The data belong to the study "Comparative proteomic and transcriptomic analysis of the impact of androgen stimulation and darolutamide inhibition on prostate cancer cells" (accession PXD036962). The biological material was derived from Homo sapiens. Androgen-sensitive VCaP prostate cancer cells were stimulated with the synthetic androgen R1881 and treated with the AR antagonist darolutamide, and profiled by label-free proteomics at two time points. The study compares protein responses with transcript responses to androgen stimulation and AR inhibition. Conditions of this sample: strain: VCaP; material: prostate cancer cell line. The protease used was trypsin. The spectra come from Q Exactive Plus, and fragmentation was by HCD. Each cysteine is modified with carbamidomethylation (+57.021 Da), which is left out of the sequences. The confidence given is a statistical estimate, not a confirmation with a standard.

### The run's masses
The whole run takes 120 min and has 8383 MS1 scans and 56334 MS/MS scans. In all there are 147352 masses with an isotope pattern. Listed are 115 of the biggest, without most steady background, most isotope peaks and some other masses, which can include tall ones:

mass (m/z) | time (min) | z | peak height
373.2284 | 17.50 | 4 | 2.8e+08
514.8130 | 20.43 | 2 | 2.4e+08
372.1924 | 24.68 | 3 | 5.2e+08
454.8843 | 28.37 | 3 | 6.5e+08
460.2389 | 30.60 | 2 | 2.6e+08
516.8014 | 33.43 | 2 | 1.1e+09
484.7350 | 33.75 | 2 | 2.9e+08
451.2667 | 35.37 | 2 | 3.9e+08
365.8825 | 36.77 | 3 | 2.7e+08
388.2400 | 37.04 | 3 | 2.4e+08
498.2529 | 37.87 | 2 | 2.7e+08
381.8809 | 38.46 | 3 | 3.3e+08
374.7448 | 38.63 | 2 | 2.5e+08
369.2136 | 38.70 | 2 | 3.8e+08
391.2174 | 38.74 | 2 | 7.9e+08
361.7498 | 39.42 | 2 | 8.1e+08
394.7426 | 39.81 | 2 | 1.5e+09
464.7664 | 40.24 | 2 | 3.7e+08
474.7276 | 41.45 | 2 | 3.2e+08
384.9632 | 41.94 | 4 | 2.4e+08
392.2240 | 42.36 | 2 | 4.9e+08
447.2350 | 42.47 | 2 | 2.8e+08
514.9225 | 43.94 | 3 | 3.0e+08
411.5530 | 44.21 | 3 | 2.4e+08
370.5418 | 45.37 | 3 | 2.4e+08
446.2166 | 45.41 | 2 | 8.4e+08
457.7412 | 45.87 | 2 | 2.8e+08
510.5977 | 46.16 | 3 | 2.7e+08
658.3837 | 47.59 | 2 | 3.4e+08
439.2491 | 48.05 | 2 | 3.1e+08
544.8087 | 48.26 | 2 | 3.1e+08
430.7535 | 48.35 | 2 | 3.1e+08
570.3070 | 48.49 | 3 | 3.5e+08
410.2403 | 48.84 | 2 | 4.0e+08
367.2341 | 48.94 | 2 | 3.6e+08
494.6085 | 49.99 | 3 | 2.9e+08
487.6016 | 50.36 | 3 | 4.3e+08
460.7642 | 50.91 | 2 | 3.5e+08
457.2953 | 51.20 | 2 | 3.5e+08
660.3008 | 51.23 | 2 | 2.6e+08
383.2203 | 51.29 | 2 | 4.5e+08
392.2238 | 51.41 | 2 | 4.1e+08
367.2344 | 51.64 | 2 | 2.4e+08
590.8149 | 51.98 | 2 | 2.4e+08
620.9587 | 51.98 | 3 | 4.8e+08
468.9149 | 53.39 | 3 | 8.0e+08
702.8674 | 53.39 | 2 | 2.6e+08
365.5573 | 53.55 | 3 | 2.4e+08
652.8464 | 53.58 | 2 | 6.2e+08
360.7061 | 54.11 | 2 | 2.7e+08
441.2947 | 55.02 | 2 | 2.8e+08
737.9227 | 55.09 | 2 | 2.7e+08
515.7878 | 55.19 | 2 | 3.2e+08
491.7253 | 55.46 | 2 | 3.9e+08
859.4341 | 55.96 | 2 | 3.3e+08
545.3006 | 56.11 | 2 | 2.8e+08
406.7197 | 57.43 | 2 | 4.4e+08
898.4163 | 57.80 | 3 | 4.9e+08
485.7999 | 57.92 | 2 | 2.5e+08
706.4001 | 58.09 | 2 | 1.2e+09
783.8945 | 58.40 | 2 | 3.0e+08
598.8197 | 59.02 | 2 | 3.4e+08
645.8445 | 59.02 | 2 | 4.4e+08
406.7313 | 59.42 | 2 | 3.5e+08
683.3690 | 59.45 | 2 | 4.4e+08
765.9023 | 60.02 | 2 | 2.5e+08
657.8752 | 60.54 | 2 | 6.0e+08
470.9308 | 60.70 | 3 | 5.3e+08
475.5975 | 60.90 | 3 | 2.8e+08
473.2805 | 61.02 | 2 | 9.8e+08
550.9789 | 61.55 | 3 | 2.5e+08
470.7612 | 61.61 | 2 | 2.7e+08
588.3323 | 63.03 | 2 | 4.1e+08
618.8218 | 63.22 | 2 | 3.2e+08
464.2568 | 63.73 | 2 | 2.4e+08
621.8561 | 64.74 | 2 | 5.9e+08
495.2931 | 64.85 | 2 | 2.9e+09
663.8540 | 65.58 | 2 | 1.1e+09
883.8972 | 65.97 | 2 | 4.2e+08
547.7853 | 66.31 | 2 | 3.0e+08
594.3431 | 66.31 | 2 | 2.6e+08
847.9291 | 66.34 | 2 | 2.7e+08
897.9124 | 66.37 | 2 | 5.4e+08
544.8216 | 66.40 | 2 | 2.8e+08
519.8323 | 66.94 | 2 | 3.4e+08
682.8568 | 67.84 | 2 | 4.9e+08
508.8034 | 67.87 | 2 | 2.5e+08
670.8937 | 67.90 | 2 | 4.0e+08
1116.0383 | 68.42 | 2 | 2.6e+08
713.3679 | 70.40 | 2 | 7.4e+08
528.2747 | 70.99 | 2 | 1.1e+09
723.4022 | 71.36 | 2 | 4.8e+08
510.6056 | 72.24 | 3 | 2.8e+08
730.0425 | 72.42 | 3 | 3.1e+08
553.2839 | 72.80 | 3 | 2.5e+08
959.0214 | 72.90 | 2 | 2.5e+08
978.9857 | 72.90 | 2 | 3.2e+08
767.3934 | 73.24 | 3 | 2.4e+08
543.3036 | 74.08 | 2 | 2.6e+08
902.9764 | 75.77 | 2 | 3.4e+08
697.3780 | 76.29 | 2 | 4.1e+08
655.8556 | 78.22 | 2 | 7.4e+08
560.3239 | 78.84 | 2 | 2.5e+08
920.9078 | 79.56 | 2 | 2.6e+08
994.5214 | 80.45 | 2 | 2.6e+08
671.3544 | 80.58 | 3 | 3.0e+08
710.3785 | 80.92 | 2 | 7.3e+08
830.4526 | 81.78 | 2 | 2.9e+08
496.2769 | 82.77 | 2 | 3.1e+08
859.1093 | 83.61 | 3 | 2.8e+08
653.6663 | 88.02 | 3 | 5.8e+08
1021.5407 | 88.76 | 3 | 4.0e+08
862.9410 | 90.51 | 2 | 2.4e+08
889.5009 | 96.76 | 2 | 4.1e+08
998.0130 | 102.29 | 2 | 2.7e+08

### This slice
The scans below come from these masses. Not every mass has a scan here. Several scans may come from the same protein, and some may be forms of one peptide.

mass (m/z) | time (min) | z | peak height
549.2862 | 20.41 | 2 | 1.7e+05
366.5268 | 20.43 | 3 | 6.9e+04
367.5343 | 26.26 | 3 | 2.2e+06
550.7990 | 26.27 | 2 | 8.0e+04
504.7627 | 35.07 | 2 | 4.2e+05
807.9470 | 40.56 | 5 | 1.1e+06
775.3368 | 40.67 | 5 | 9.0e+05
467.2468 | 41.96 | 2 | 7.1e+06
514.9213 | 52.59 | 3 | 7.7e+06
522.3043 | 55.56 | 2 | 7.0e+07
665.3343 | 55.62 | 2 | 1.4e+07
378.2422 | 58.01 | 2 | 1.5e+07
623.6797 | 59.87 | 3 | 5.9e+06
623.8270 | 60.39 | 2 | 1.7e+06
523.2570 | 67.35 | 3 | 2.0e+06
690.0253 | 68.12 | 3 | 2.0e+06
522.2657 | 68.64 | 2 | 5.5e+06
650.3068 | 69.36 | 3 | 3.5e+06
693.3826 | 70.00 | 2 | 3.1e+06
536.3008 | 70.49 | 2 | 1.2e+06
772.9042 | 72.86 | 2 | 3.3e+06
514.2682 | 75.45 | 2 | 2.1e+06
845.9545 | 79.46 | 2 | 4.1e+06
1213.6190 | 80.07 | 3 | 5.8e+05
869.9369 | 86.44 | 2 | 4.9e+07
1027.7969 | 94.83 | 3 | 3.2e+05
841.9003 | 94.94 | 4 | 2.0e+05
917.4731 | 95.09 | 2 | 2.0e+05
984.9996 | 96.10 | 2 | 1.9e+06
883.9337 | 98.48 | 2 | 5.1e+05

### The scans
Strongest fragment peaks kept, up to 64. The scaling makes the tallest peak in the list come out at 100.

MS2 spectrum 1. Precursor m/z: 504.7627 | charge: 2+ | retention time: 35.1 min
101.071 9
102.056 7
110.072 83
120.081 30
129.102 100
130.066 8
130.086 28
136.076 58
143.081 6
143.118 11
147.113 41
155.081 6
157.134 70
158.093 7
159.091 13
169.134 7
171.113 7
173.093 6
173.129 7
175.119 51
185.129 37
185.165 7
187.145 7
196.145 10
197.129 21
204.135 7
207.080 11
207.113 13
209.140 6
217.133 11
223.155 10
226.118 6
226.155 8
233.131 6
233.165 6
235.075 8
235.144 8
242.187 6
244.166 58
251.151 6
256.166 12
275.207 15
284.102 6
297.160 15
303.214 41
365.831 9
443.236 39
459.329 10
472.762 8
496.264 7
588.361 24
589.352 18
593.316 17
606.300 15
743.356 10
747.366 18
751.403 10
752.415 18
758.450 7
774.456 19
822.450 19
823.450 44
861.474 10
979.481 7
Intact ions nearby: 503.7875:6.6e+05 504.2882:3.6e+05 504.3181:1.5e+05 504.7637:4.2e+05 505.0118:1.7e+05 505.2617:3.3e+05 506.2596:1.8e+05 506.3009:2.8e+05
Best match: M(ox)SWEALKK
Posterior probability: 0.90
Protein: Pre-mRNA-splicing factor CWC22 homolog (CWC22, Q9HCG8)
Matched peaks: y1-H2O = 129.102; y1 = 147.113; y1-NH3 = 130.086; y5 = 588.361; y6 = 774.456; y2 = 275.207; Imm-W = 159.091; a2 = 207.080; y7 = 861.474; y4 = 459.329; precursor-CH4SO^2 = 472.762; b2 = 235.075; Imm-E = 102.056

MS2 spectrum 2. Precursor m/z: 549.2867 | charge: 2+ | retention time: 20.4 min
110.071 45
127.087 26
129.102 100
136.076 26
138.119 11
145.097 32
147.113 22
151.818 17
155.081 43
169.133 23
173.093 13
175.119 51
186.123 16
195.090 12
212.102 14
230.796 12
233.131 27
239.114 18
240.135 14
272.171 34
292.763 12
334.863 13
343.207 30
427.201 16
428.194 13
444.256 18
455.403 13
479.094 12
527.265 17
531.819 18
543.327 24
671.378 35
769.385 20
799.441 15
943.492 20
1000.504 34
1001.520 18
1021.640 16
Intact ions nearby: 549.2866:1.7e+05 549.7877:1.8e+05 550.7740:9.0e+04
Best match: PGSGQQVTPAR
Posterior probability: 0.99
Protein: Zinc finger protein castor homolog 1 (CASZ1, Q86V15)
Matched peaks: y1 = 175.119; b2 = 155.081; y6 = 671.378; y5^2 = 272.171; y10 = 1000.504; y3 = 343.207; a2 = 127.087; y5 = 543.327; y9 = 943.492; y4 = 444.256; b5 = 427.201; y7 = 799.441

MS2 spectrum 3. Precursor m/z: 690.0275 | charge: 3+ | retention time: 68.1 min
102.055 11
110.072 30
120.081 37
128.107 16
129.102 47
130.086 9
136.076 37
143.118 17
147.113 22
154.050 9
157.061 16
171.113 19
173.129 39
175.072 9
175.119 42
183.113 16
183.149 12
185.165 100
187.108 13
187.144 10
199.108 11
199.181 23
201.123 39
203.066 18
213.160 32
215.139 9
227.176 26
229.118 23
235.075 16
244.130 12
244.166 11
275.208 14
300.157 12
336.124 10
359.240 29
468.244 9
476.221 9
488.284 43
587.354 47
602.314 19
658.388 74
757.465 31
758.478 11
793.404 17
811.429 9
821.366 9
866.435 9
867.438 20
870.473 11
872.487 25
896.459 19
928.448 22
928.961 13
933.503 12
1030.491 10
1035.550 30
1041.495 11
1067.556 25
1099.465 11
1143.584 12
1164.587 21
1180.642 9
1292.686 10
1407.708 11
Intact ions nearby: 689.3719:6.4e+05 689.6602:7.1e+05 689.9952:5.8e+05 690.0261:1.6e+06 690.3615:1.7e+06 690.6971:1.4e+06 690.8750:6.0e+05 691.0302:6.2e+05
Best match: IVSM(ox)TLDKEYDVAVEAIR
Posterior probability: 0.99
Protein: Cohesin subunit SA-1 (STAG1, Q8WVM7)
Matched peaks: a2 = 185.165; y6 = 658.388; y5 = 587.354; y4 = 488.284; y1 = 175.119; Imm-Y = 136.076; b2 = 213.160; y7 = 757.465; y9 = 1035.550; y3 = 359.240; y8 = 872.487; int(LD) = 229.118; y16^2 = 928.448; y10 = 1164.587; y16-CH4SO^2 = 896.459; int(VA) = 171.113; int(VA-CO) = 143.118; int(SM(ox)) = 235.075; int(VS) = 187.108; int(AVE) = 300.157; int(DK) = 244.130; y12 = 1407.708; Imm-E = 102.055; y11 = 1292.686; int(TL-CO) = 187.144; int(SM(ox)T) = 336.124; y14^2 = 811.429; int(TL) = 215.139
Probably co-isolated: VTEGLVDVILYHQPDDKK, 3+, precursor 690.37. Ions: y1 = 147.113; b2 = 201.123; y2 = 275.208; y5 = 602.314; y7 = 867.438; y8 = 1030.491; y9 = 1143.584

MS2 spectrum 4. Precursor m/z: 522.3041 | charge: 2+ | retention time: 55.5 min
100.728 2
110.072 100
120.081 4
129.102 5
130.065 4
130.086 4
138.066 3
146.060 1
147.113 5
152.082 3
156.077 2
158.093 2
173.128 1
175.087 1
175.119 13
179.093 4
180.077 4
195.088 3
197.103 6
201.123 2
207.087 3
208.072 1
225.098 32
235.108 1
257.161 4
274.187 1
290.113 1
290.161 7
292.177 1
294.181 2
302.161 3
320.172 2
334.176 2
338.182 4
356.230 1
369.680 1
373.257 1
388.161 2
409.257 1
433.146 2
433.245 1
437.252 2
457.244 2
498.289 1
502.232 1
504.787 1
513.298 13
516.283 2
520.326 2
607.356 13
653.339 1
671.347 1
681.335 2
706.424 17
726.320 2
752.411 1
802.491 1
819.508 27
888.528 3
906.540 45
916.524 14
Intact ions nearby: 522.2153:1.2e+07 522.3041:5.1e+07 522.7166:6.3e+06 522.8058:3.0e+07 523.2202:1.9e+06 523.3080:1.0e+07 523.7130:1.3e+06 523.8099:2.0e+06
Best match: HSLVSFVVR
Posterior probability: 0.99
Protein: Spondin-2 (SPON2, Q9BUD6)
Matched peaks: Imm-H = 110.072; y8 = 906.540; b2 = 225.098; y7 = 819.508; y6 = 706.424; precursor-H2O^2 = 513.298; y1 = 175.119; y5 = 607.356; a2 = 197.103; y2-NH3 = 257.161; Imm-F = 120.081; b3 = 338.182; b2-H2O = 207.087; y8-H2O = 888.528; y4 = 520.326; int(VSF) = 334.176; b4 = 437.252; b3-H2O = 320.172; int(SL) = 201.123; y1-NH3 = 158.093; b6 = 671.347; b6-H2O = 653.339; int(SL-CO) = 173.128; y3-NH3 = 356.230; int(VSFV) = 433.245; y3 = 373.257; b7-H2O = 752.411; a4 = 409.257; int(SF) = 235.108; y2 = 274.187

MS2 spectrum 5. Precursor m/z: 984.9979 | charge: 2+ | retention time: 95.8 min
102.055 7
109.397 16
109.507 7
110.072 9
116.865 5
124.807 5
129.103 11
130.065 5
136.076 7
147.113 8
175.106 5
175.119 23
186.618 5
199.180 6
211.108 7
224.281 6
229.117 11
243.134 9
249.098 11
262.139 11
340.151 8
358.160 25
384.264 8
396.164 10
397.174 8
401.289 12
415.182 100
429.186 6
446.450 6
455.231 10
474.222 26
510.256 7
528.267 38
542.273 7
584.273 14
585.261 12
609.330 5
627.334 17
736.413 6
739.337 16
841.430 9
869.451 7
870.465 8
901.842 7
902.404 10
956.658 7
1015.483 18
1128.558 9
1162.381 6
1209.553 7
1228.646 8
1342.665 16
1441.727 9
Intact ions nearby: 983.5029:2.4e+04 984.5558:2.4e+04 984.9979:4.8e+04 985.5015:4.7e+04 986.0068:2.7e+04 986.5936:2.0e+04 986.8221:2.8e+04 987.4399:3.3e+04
Best match: (fo)-VTEGLVDVILYHQPDDK
Posterior probability: 0.90
Protein: Heterogeneous nuclear ribonucleoprotein R (HNRNPR, O43390)
Matched peaks: b4 = 415.182; b5 = 528.267; y4 = 474.222; b3 = 358.160; y8 = 1015.483; b6 = 627.334; y11 = 1342.665; y6 = 739.337; y5-H2O = 584.273; b2 = 229.117; y2 = 262.139; y1-H2O = 129.103; y7 = 902.404; b8 = 841.430; y9 = 1128.558; Imm-H = 110.072; y12 = 1441.727; b3-H2O = 340.151; b4-H2O = 397.174; y1 = 147.113; Imm-E = 102.055; b5-H2O = 510.256; int(LYHQ) = 542.273; b2-H2O = 211.108; Imm-Y = 136.076; int(YHQ) = 429.186; b6-H2O = 609.330

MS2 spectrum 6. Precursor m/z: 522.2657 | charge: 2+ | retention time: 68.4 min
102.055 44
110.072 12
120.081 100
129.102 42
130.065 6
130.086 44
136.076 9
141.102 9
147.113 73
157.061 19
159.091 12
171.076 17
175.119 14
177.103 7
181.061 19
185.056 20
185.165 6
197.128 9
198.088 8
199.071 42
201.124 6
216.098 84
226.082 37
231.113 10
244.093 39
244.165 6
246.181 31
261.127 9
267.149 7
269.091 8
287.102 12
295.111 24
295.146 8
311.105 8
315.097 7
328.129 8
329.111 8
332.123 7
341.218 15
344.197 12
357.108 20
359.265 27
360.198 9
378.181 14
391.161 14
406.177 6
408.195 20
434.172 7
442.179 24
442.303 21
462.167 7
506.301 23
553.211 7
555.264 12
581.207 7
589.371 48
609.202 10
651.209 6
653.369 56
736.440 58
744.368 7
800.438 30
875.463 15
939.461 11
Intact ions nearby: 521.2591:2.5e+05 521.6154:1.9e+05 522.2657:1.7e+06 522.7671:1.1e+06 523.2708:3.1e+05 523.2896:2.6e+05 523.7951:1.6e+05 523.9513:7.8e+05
Best match: NEFFM(ox)LVK
Posterior probability: 0.99
Protein: Rhophilin-2 (RHPN2, Q8IUC4) (or a close relative)
Matched peaks: Imm-F = 120.081; a2 = 216.098; y1 = 147.113; y6-CH4SO = 736.440; y5 = 653.369; y5-CH4SO = 589.371; Imm-E = 102.055; y1-NH3 = 130.086; y1-H2O = 129.102; b2 = 244.093; b2-H2O = 226.082; y2 = 246.181; y6 = 800.438; y3 = 359.265; int(FFM(ox)) = 442.179; int(FM(ox)) = 295.111; y4 = 506.301; y4-CH4SO = 442.303; int(FM(ox)L) = 408.195; b3 = 391.161; int(FFM(ox)L) = 555.264; int(M(ox)LV) = 360.198; int(M(ox)L) = 261.127; int(FF) = 295.146; int(FF-CO) = 267.149

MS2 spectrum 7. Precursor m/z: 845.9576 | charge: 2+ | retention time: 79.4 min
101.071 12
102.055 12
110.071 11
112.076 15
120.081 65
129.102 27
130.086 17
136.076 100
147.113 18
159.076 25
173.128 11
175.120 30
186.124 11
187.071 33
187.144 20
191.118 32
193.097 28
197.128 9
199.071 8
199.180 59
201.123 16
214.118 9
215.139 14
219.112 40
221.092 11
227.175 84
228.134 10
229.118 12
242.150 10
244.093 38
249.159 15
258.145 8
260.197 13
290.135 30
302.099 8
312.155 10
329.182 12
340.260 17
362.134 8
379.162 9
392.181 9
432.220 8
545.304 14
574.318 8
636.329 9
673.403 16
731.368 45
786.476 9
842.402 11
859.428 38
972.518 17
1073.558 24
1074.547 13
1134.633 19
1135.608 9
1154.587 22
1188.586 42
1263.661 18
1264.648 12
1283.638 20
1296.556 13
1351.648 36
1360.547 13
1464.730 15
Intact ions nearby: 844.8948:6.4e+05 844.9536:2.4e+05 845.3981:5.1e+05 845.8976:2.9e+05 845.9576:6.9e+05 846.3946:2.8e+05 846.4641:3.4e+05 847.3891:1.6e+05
Best match: LLLYDTLQGELQER
Posterior probability: 0.99
Protein: Breast cancer metastasis-suppressor 1 (BRMS1, Q9HCU9)
Matched peaks: Imm-Y = 136.076; b2 = 227.175; a2 = 199.180; y6 = 731.368; y10 = 1188.586; y7 = 859.428; y11 = 1351.648; y1 = 175.120; y9 = 1073.558; y8 = 972.518; b3 = 340.260; y12 = 1464.730; y4 = 545.304; Imm-E = 102.055; Imm-Q = 101.071; y7-NH3 = 842.402; int(LYD) = 392.181; y3 = 432.220

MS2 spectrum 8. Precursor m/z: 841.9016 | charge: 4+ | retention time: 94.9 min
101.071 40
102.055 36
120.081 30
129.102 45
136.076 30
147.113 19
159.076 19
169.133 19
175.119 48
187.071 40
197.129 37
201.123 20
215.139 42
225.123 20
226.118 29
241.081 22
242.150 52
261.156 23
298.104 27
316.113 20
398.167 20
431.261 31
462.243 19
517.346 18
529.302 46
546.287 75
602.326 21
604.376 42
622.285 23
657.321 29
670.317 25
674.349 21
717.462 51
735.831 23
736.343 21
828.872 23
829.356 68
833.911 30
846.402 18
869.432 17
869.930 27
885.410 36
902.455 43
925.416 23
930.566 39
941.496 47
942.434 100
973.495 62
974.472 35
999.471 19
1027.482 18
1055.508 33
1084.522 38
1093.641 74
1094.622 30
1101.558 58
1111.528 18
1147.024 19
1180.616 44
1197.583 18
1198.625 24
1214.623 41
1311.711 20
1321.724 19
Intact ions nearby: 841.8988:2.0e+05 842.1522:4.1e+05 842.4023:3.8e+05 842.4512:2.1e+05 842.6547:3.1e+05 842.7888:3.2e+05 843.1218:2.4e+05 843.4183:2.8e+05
Best match: FNHSVEDLLQEGEEADDDDIYNVLSTLKR
Posterior probability: 0.90
Protein: Cohesin subunit SA-1 (STAG1, Q8WVM7)
Matched peaks: b8 = 942.434; y9 = 1093.641; b7 = 829.356; y6 = 717.462; y1 = 175.119; y5 = 604.376; Imm-Q = 101.071; y8 = 930.566; Imm-E = 102.055; b9 = 1055.508; y14^2 = 833.911; Imm-Y = 136.076; Imm-F = 120.081; y15^2 iso1 = 869.930; int(EGE-H2O) = 298.104; b8-NH3 = 925.416; int(EGE) = 316.113; y20-NH3^2 = 1147.024; y11 = 1321.724; y4 = 517.346; y15^2 = 869.432

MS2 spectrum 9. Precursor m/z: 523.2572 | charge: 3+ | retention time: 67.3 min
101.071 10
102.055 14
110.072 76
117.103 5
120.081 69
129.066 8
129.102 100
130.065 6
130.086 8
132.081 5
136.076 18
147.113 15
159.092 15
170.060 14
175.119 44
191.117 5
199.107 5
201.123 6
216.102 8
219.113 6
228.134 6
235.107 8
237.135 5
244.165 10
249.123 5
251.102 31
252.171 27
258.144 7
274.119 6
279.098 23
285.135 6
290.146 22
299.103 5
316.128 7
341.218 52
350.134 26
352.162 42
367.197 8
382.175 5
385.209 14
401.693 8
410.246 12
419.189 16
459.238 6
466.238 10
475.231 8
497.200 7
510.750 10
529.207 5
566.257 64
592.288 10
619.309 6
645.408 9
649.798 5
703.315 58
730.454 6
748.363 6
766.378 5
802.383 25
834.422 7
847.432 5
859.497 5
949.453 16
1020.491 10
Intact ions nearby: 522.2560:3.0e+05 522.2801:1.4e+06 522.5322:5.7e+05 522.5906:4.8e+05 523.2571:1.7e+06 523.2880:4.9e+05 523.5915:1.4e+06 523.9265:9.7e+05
Best match: (fo)-LKDYAFVHFEDR
Posterior probability: 0.90
Protein: Heterogeneous nuclear ribonucleoprotein R (HNRNPR, O43390)
Matched peaks: Imm-H = 110.072; Imm-F = 120.081; y4 = 566.257; y5 = 703.315; y1 = 175.119; y5^2 = 352.162; int(DY-CO) = 251.102; b2-H2O = 252.171; int(DYA) = 350.134; y6 = 802.383; int(DY) = 279.098; y2 = 290.146; Imm-Y = 136.076; y7 = 949.453; y3 = 419.189; b3 = 385.209; Imm-E = 102.055; y8 = 1020.491; y8^2 = 510.750; int(YA) = 235.107; b3-H2O = 367.197; y7^2 = 475.231; y6^2 = 401.693; int(DYAF) = 497.200; b6-H2O = 748.363; int(AF) = 219.113; int(HF) = 285.135; b5 = 619.309; int(YAF) = 382.175; y10^2 = 649.798; b7-H2O = 847.432; int(AF-CO) = 191.117; int(HFED) = 529.207; b6 = 766.378; int(VH) = 237.135

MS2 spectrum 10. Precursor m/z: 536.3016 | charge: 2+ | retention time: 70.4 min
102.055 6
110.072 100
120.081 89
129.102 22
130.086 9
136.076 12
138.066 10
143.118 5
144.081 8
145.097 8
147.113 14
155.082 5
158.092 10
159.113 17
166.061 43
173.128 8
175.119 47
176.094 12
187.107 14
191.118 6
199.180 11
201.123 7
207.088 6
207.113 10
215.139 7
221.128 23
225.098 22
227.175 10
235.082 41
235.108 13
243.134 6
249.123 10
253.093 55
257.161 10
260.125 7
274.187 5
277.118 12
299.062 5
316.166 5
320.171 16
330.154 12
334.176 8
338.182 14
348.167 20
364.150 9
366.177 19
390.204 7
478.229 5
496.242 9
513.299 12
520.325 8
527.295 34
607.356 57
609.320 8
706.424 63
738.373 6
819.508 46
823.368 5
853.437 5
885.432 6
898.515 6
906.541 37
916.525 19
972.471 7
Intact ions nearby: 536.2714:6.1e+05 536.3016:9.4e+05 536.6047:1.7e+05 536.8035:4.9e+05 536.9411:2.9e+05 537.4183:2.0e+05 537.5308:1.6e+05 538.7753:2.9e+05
Relative to scan 4, this peptide measures about 28.00 Da heavier. Recurring here: scan 4's y1, y2, y4, y5, y6, y7 and y8. Moved by the same mass: that scan's b2 to 253.093, b3 to 366.177.
Best match: (fo)-HSLVSFVVR
Posterior probability: 0.90
Protein: Spondin-2 (SPON2, Q9BUD6)
Matched peaks: Imm-H = 110.072; Imm-F = 120.081; y6 = 706.424; y5 = 607.356; b2 = 253.093; y1 = 175.119; y7 = 819.508; b1 = 166.061; b2-H2O = 235.082; y8 = 906.541; precursor-H2O^2 = 527.295; a2 = 225.098; b3-H2O = 348.167; b3 = 366.177; int(VS-CO) = 159.113; a3 = 338.182; int(VS) = 187.107; int(SF) = 235.108; y2-NH3 = 257.161; a1 = 138.066; int(SF-CO) = 207.113; y1-NH3 = 158.092; y4 = 520.325; int(VSF) = 334.176; int(SL-CO) = 173.128; int(SL) = 201.123; y2 = 274.187; int(VSF-H2O) = 316.166

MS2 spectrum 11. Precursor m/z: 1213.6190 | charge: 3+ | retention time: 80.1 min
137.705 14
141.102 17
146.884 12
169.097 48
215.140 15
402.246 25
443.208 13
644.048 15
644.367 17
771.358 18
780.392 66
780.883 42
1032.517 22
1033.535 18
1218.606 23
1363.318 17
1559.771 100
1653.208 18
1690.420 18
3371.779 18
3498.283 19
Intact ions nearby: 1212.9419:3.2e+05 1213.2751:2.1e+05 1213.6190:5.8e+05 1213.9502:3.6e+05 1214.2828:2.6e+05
Best match: EIEAAGEALQSVHAVFSAPAVPSGTGQTSAELEVQR picked at isotope +2
Posterior probability: 0.60
Protein: Spondin-2 (SPON2, Q9BUD6), if the peptide is right
Matched peaks: y15 = 1559.771; y15^2 = 780.392; int(AP) = 169.097; y3 = 402.246; y9 = 1032.517; b8 = 771.358; int(AP-CO) = 141.102; y5 = 644.367; a2 = 215.140; b4 = 443.208

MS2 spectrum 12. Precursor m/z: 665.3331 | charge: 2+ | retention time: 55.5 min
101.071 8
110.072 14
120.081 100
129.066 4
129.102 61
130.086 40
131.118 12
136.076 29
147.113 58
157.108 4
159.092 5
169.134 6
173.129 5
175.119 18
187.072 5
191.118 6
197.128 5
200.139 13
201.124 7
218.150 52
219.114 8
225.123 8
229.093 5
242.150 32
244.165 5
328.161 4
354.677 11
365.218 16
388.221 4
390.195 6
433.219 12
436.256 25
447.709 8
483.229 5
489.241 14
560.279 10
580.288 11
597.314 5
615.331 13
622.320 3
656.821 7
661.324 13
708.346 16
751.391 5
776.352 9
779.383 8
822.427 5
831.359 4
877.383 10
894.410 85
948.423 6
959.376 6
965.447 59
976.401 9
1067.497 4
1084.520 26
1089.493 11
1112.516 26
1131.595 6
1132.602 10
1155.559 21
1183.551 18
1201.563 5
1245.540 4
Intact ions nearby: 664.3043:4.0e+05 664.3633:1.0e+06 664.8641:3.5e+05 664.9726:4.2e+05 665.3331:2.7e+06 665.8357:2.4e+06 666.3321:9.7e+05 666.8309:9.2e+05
Best match: RFEFQADAFAK
Posterior probability: 0.99
Protein: CAAX prenyl protease 1 homolog (ZMPSTE24, O75844)
Matched peaks: Imm-F = 120.081; b7 = 894.410; y1-H2O = 129.102; b8 = 965.447; y1 = 147.113; y2 = 218.150; y1-NH3 = 130.086; a9 = 1084.520; b9 = 1112.516; y4 = 436.256; a10 = 1155.559; b10 = 1183.551; b5 = 708.346; y3 = 365.218; y2-H2O = 200.139; b3 = 433.219; b5^2 = 354.677; b4 = 580.288; b7-NH3 = 877.383; Imm-Q = 101.071; b6 = 779.383; b7^2 = 447.709; int(AF) = 219.114; y2-NH3 = 201.124; precursor-NH3^2 = 656.821; b8-NH3 = 948.423; int(AF-CO) = 191.118; b6^2 = 390.195; int(AD) = 187.072; a6 = 751.391; b8^2 = 483.229; y6 = 622.320

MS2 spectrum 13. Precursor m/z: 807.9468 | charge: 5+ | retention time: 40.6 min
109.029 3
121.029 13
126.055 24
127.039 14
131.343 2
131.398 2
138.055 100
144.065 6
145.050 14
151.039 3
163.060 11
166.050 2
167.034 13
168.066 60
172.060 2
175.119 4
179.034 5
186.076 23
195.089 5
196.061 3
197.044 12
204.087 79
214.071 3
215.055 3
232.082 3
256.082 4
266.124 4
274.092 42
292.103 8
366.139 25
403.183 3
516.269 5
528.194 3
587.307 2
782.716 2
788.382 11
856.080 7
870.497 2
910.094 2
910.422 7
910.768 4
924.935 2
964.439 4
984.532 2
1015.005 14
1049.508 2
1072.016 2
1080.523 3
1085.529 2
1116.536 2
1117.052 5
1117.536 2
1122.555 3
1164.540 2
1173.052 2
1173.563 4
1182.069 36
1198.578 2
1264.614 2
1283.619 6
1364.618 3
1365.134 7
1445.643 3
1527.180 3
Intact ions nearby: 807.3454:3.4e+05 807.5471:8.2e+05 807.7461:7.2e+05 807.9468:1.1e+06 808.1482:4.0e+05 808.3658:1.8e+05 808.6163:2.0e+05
Best match: GHAHLAALVNHESYNFSHR carrying about 1874 Da of N-glycan of unsettled composition, taking the precursor as the M+2 isotope peak
Posterior probability: 0.90
Protein: Endoplasmic reticulum-Golgi intermediate compartment protein 2 (ERGIC2, Q96RQ1)
Matched peaks: ox HexNAc fragment = 138.055; ox HexNAc = 204.087; ox HexNAc-2H2O = 168.066; Y1^2 = 1182.069; ox HexHexNAc = 366.139; ox HexNAc-H2O = 186.076; Y1^3 = 788.382; Y2^3 = 856.080; y7 = 910.422; ox HexNAc fragment = 144.065; Y2^2 = 1283.619; b2 = 195.089; b5 = 516.269; b3 = 266.124; y1 = 175.119; Y4^2 = 1445.643; Y0^2 = 1080.523; ox Hex2HexNAc = 528.194; Y3^2 = 1364.618; b4 = 403.183; Y3^3 = 910.094; b10 = 984.532; b6 = 587.307; b9 = 870.497; b17^2 = 924.935

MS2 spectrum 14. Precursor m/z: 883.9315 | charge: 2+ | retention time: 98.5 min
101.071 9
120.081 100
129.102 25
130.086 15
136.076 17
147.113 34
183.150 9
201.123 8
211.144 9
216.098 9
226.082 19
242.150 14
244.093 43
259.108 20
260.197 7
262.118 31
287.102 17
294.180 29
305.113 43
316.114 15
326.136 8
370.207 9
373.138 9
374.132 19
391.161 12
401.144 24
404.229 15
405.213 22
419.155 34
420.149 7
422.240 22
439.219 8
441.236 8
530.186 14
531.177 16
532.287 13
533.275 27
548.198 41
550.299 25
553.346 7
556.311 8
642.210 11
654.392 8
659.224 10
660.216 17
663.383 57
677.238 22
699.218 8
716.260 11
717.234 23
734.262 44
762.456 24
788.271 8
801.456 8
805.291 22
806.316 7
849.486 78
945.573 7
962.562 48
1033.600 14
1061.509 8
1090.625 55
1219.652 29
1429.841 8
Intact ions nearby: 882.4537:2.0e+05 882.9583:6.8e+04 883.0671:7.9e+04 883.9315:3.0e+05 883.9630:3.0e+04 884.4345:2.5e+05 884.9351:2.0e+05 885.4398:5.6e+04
Best match: (fo)-EFNEEGALSVLQQFK
Posterior probability: 0.85
Protein: Heterogeneous nuclear ribonucleoprotein R (HNRNPR, O43390)
Matched peaks: Imm-F = 120.081; y7 = 849.486; y5 = 663.383; y10 = 1090.625; y8 = 962.562; b6 = 734.262; int(NE) = 244.093; b2 = 305.113; b4 = 548.198; b3 = 419.155; y1 = 147.113; int(FN) = 262.118; y2 = 294.180; y11 = 1219.652; y4-NH3 = 533.275; y1-H2O = 129.102; y4 = 550.299; b3-H2O = 401.144; y6 = 762.456; b6-NH3 = 717.234; y3-NH3 = 405.213; y3 = 422.240; b5 = 677.238; b7 = 805.291; int(NE-H2O) = 226.082; b5-NH3 = 660.216; b2-H2O = 287.102; b4-NH3 = 531.177; int(EEG) = 316.114; y1-NH3 = 130.086; y3-H2O = 404.229; int(LQ) = 242.150; b4-H2O = 530.186; y9 = 1033.600; y4-H2O = 532.287; a3 = 391.161; b6-H2O = 716.260; b5-H2O = 659.224; Imm-Q = 101.071; int(NE-CO) = 216.098; int(NEE) = 373.138; int(LQQ) = 370.207; int(LS) = 201.123; b7-NH3 = 788.271

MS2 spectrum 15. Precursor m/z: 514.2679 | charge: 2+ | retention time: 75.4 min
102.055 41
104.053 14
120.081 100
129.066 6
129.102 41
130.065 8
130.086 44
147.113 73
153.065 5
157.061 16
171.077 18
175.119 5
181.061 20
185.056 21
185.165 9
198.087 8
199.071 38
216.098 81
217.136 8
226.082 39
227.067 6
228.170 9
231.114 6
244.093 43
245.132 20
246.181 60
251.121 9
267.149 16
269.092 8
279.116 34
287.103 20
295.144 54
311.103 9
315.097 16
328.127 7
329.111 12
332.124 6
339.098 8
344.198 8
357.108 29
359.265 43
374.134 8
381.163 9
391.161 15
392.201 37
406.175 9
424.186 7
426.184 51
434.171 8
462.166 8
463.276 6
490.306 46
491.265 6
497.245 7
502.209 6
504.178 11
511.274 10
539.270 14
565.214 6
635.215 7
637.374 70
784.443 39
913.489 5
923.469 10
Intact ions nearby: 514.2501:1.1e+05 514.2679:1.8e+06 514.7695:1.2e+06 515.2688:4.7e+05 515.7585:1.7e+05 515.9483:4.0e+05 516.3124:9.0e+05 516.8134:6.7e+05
Relative to scan 6, this peptide measures about 16.00 Da lighter. Shared peaks include that scan's b2, b3, y1, y2 and y3. Shifted by that mass: that scan's y4 to 490.306, y5 to 637.374, y6 to 784.443.
Best match: NEFFMLVK
Posterior probability: 0.99
Protein: Rhophilin-2 (RHPN2, Q8IUC4) (or a close relative)
Matched peaks: Imm-F = 120.081; a2 = 216.098; y1 = 147.113; y5 = 637.374; y2 = 246.181; int(FF) = 295.144; int(FFM) = 426.184; y4 = 490.306; y1-NH3 = 130.086; y3 = 359.265; b2 = 244.093; Imm-E = 102.055; y1-H2O = 129.102; y6 = 784.443; b2-H2O = 226.082; int(FML) = 392.201; int(FM) = 279.116; int(ML) = 245.132; int(FF-CO) = 267.149; b3 = 391.161; Imm-M = 104.053; int(FFML) = 539.270; y2-H2O = 228.170; int(FM-CO) = 251.121; int(EFF-H2O) = 406.175; int(ML-CO) = 217.136; b3-NH3 = 374.134; int(MLV) = 344.198; int(EFF) = 424.186; b2-NH3 = 227.067; int(FMLV) = 491.265; y7 = 913.489

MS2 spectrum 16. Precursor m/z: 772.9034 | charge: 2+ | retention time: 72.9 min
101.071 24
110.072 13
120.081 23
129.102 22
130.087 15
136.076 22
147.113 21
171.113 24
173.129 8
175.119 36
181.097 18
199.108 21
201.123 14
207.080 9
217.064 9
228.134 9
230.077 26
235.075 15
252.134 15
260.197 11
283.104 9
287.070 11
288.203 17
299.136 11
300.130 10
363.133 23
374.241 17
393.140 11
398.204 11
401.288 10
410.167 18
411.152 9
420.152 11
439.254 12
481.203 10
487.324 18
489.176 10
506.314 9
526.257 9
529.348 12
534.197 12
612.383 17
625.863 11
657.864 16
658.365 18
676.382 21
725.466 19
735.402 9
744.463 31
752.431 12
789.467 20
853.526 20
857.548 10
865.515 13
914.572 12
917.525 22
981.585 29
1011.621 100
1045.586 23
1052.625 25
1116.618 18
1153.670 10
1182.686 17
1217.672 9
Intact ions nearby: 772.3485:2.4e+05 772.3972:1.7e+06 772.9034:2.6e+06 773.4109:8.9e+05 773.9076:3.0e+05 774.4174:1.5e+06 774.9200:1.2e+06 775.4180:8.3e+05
Best match: M(ox)SQGNPGLGSLLNIK
Posterior probability: 0.90
Protein: Zinc finger protein castor homolog 1 (CASZ1, Q86V15)
Matched peaks: y10 = 1011.621; y7 = 744.463; Imm-Q = 101.071; b3 = 363.133; y1-H2O = 129.102; y1 = 147.113; y4 = 487.324; y3 = 374.241; y12 = 1182.686; y1-NH3 = 130.087; b2 = 235.075; y9 = 914.572; b5 = 534.197; y2 = 260.197; b3-CH4SO = 299.136; b4 = 420.152; int(QGN) = 300.130; y8 = 857.548; y10^2 = 506.314; int(GLG) = 228.134; a2 = 207.080; b2-H2O = 217.064

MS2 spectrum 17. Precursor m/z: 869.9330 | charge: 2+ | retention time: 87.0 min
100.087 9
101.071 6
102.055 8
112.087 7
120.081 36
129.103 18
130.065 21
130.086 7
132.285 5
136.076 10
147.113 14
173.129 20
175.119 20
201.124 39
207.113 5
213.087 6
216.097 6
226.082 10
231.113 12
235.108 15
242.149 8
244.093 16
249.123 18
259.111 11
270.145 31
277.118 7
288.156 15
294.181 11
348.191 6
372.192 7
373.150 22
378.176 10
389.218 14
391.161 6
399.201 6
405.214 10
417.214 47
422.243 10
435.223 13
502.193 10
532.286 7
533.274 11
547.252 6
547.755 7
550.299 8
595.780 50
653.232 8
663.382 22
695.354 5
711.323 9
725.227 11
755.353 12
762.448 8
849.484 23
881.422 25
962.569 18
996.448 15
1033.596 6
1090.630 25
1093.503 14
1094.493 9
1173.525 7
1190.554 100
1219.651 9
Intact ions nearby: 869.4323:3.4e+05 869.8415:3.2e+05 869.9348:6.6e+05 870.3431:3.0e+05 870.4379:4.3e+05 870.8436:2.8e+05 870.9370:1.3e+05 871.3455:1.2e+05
Against scan 14, the neutral mass is about 28.00 Da lighter. Shared peaks include that scan's y3, y4, y5, y6, y7, y8, y9 and y10. Moved by the same mass: scan 14's b2 to 277.118, b3 to 391.161.
Best match: EFNEEGALSVLQQFK
Posterior probability: 0.99
Protein: Heterogeneous nuclear ribonucleoprotein R (HNRNPR, O43390)
Matched peaks: Imm-F = 120.081; y10 = 1090.630; y7 = 849.484; b3-H2O = 373.150; y5 = 663.382; y1-H2O = 129.103; y8 = 962.569; a2 = 249.123; y1 = 147.113; y2 = 294.181; b2-H2O = 259.111; y4-NH3 = 533.274; b4-H2O = 502.193; y3 = 422.243; y3-NH3 = 405.214; y4 = 550.299; y6 = 762.448; int(GAL) = 242.149; a1 = 102.055; y4-H2O = 532.286; y1-NH3 = 130.086; b2 = 277.118; b3 = 391.161; y9 = 1033.596; Imm-Q = 101.071

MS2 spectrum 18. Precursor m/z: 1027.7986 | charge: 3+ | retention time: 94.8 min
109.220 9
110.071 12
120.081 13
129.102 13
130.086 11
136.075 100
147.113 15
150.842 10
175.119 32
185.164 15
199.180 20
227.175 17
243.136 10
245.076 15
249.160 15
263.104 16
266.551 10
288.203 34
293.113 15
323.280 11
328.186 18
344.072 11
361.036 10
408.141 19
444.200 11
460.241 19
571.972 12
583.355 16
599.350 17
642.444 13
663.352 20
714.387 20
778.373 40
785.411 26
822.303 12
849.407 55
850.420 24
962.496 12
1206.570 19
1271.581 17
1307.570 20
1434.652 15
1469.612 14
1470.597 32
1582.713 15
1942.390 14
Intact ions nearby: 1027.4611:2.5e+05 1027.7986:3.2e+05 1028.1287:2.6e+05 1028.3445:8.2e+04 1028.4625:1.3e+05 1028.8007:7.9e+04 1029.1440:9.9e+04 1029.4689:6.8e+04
Best match: DFILEHYSEDGYLYEDEIADLM(ox)DLR picked at isotope +1
Posterior probability: 0.90
Protein: Rhophilin-2 (RHPN2, Q8IUC4)
Matched peaks: Imm-Y = 136.075; y7 = 849.407; y6 = 778.373; y2 = 288.203; y1 = 175.119; y7-CH4SO = 785.411; int(IL-CO) = 199.180; y5 = 663.352; int(YED) = 408.141; y10 = 1206.570; int(IL) = 227.175; y5-CH4SO = 599.350; b2 = 263.104; int(YE) = 293.113; b13 = 1582.713; int(ED) = 245.076; b12 = 1469.612; Imm-F = 120.081; y8 = 962.496; Imm-H = 110.071; int(LE) = 243.136

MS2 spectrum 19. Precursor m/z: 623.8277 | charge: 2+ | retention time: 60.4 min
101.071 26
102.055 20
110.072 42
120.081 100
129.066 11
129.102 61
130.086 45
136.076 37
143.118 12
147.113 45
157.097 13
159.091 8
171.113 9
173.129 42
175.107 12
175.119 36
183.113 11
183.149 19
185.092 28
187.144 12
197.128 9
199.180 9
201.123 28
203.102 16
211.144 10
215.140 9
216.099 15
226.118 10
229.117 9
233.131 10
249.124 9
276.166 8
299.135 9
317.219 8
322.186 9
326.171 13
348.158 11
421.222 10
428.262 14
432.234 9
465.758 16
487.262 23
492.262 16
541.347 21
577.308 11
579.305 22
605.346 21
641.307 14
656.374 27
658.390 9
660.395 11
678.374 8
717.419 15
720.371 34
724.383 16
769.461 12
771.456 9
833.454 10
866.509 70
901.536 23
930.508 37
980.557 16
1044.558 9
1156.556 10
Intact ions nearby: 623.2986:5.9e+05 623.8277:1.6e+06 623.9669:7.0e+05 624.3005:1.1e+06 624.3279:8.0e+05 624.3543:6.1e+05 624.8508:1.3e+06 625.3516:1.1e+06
Best match: TTNPLDLAVM(ox)R
Posterior probability: 0.99
Protein: Bromodomain adjacent to zinc finger domain protein 2A (BAZ2A, Q9UIF9)
Matched peaks: y8-CH4SO = 866.509; y8 = 930.508; y1 = 175.119; y6 = 720.371; b2-H2O = 185.092; y6-CH4SO = 656.374; y5-CH4SO = 541.347; y5 = 605.346; y9-CH4SO = 980.557; b2 = 203.102; y8^2 = 465.758; y4 = 492.262; y4-CH4SO = 428.262; y7-CH4SO = 769.461; a2 = 175.107; y7 = 833.454; y3 = 421.222; y9 = 1044.558; b3-H2O = 299.135

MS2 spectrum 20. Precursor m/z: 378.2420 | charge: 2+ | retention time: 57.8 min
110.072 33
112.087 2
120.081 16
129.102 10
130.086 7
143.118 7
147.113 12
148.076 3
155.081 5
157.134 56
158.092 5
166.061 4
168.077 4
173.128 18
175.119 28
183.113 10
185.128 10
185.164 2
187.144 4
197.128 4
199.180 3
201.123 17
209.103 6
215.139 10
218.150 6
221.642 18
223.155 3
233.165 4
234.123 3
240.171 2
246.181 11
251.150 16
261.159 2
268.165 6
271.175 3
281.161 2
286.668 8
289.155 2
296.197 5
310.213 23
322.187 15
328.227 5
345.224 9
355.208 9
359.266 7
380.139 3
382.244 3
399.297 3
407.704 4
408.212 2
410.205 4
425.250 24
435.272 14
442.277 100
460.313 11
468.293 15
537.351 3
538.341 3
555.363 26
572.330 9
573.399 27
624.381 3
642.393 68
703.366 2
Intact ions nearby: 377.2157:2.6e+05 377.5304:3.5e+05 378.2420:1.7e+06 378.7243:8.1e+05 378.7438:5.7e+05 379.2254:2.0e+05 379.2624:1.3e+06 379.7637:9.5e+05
Best match: ISLPGIR
Posterior probability: 0.95
Protein: Rhophilin-2 (RHPN2, Q8IUC4) (or a close relative)
Matched peaks: y4 = 442.277; y6 = 642.393; y1 = 175.119; y5 = 555.363; y4-NH3 = 425.250; a2 = 173.128; y4^2 = 221.642; b2 = 201.123; b2-H2O = 183.113; y3 = 345.224; int(LPG) = 268.165; int(PG) = 155.081; y1-NH3 = 158.092; b3-H2O = 296.197; y2-NH3 = 271.175; y6-H2O = 624.381; Imm-R-NH3 = 112.087

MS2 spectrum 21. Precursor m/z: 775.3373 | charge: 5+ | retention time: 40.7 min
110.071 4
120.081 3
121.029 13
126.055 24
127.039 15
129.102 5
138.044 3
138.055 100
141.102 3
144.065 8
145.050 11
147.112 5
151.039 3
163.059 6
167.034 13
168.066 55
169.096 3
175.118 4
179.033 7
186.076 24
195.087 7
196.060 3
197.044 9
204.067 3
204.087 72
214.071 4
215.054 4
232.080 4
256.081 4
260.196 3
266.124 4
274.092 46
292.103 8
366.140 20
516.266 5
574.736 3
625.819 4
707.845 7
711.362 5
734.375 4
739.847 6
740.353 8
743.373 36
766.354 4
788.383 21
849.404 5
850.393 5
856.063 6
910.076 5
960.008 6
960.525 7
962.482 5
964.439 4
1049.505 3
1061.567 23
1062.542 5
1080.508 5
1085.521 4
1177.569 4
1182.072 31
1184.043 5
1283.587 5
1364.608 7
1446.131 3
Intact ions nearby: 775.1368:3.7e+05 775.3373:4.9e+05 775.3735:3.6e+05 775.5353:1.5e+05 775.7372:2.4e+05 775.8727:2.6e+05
Best match: GHAHLAALVNHESYN(HexNAc3Hex5NeuAc1)FSHR picked at isotope +2
Posterior probability: 0.90
Protein: Endoplasmic reticulum-Golgi intermediate compartment protein 2 (ERGIC2, Q96RQ1)
Matched peaks: ox HexNAc fragment = 138.055; ox HexNAc = 204.087; ox HexNAc-2H2O = 168.066; ox NeuAc-H2O = 274.092; Y1^2 = 1182.072; ox HexNAc-H2O = 186.076; Y1^3 = 788.383; ox HexHexNAc = 366.140; ox NeuAc = 292.103; ox HexNAc fragment = 144.065; b2 = 195.087; Y2^3 = 856.063; b5 = 516.266; b12^2 = 625.819; y1 = 175.118; b3 = 266.124; Imm-H = 110.071; Imm-F = 120.081

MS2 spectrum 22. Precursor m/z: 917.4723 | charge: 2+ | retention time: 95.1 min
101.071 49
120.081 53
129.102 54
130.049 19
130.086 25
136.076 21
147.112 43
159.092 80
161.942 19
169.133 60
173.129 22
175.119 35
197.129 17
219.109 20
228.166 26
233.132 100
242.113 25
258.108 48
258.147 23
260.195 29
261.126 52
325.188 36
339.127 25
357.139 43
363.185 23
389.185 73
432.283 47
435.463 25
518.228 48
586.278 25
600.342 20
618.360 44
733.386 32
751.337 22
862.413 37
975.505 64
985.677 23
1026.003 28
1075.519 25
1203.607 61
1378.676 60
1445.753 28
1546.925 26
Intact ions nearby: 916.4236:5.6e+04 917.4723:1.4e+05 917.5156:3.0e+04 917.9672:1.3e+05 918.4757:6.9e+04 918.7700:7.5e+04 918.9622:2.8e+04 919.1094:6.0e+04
Best match: M(ox)LQEIDILEDWTAIK
Posterior probability: 0.99
Protein: Breast cancer metastasis-suppressor 1 (BRMS1, Q9HCU9)
Matched peaks: a2 = 233.132; Imm-W = 159.092; b3 = 389.185; y8 = 975.505; y1-H2O = 129.102; b2 = 261.126; Imm-Q = 101.071; b4 = 518.228; int(QE) = 258.108; y4 = 432.283; y5 = 618.360; y1 = 147.112; b3-CH4SO = 325.188; y6 = 733.386; y2 = 260.195; y12 = 1445.753; y1-NH3 = 130.086; b2-CH4SO = 197.129

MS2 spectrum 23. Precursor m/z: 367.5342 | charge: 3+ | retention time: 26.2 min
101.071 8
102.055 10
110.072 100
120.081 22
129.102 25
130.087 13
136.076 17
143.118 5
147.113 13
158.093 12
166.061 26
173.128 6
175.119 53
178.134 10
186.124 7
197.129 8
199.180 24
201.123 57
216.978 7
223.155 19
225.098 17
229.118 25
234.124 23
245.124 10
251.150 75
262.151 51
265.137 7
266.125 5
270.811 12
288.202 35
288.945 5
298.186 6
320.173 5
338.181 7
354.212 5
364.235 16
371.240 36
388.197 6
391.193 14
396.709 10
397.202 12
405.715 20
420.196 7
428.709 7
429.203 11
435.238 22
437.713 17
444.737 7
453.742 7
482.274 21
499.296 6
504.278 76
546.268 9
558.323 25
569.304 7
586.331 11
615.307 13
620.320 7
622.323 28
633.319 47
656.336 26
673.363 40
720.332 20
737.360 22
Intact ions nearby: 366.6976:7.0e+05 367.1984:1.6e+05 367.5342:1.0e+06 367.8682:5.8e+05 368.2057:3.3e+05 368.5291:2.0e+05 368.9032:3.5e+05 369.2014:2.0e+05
Best match: LLHSSQM(ox)LR
Posterior probability: 0.99
Protein: Bromodomain adjacent to zinc finger domain protein 2A (BAZ2A, Q9UIF9)
Matched peaks: Imm-H = 110.072; y1 = 175.119; y6-CH4SO = 673.363; y3-CH4SO = 371.240; y2 = 288.202; a2 = 199.180; y3 = 435.238; y6 = 737.360; y7-CH4SO^2 = 405.715; y6-NH3 = 720.332; y7^2 = 437.713; b3 = 364.235; y1-NH3 = 158.093; y5-CH4SO = 586.331; y7-NH3^2 = 429.203; y4-NH3 = 546.268; Imm-Q = 101.071; int(LHS) = 338.181; y7-H2O^2 = 428.709; y4-CH4SO = 499.296; int(LHS-H2O) = 320.173

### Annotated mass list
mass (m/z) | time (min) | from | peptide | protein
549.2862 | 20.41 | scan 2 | PGSGQQVTPAR | CASZ1
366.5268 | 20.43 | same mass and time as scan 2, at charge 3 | PGSGQQVTPAR | CASZ1
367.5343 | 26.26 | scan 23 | LLHSSQM(ox)LR | BAZ2A
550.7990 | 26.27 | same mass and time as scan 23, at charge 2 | LLHSSQM(ox)LR | BAZ2A
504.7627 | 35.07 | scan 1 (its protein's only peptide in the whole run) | M(ox)SWEALKK | CWC22 (rests on one peptide)
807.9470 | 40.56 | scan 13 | GHAHLAALVNHESYNFSHR, glycosylated (about 1874 Da of glycan, composition uncertain), taking the precursor as the M+2 isotope peak | ERGIC2
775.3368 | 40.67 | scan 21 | GHAHLAALVNHESYN(HexNAc3Hex5NeuAc1)FSHR picked at isotope +2 | ERGIC2
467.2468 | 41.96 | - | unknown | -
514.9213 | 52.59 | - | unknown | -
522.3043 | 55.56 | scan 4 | HSLVSFVVR | SPON2
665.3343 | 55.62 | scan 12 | RFEFQADAFAK | ZMPSTE24
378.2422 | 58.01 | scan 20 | ISLPGIR | RHPN2 (or a close relative)
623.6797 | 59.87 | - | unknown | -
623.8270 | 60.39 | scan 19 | TTNPLDLAVM(ox)R | BAZ2A
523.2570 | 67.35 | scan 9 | (fo)-LKDYAFVHFEDR | HNRNPR
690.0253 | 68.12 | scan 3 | IVSM(ox)TLDKEYDVAVEAIR | STAG1
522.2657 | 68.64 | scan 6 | NEFFM(ox)LVK | RHPN2 (or a close relative)
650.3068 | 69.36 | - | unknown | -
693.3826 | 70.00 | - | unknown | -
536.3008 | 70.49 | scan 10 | (fo)-HSLVSFVVR | SPON2
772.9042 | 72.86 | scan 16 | M(ox)SQGNPGLGSLLNIK | CASZ1
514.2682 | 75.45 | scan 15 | NEFFMLVK | RHPN2 (or a close relative)
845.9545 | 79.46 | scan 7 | LLLYDTLQGELQER | BRMS1
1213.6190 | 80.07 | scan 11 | EIEAAGEALQSVHAVFSAPAVPSGTGQTSAELEVQR picked at isotope +2 (uncertain) | SPON2, if the peptide is right
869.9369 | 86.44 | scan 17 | EFNEEGALSVLQQFK | HNRNPR
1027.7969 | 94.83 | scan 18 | DFILEHYSEDGYLYEDEIADLM(ox)DLR picked at isotope +1 | RHPN2
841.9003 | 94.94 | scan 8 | FNHSVEDLLQEGEEADDDDIYNVLSTLKR | STAG1
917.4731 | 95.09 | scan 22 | M(ox)LQEIDILEDWTAIK | BRMS1
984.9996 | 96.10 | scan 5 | (fo)-VTEGLVDVILYHQPDDK | HNRNPR
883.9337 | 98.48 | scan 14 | (fo)-EFNEEGALSVLQQFK | HNRNPR

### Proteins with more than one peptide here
- Scans 2 and 16: 2 peptides of Zinc finger protein castor homolog 1 (CASZ1, Q86V15). These scans cover residues 893-903 and 961-975 of its 1759 residues.
- Scans 3 and 8: 2 peptides of Cohesin subunit SA-1 (STAG1, Q8WVM7). These scans cover residues 378-395 and 669-697 of its 1258 residues.
- Scans 5, 9, 14 and 17: 3 peptides of Heterogeneous nuclear ribonucleoprotein R (HNRNPR, O43390). These scans cover residues 70-84, 269-285 and 373-384 of its 633 residues.
- Scans 6, 15, 18 and 20: 3 peptides of Rhophilin-2 (RHPN2, Q8IUC4). These scans cover residues 131-155 and 295-309 of its 686 residues. 2 of the peptides could also come from a close relative.
- Scans 7 and 22: 2 peptides of Breast cancer metastasis-suppressor 1 (BRMS1, Q9HCU9). These scans cover residues 150-163 and 216-230 of its 246 residues.
- Scans 19 and 23: 2 peptides of Bromodomain adjacent to zinc finger domain protein 2A (BAZ2A, Q9UIF9). These scans cover residues 1104-1112 and 1579-1589 of its 1905 residues.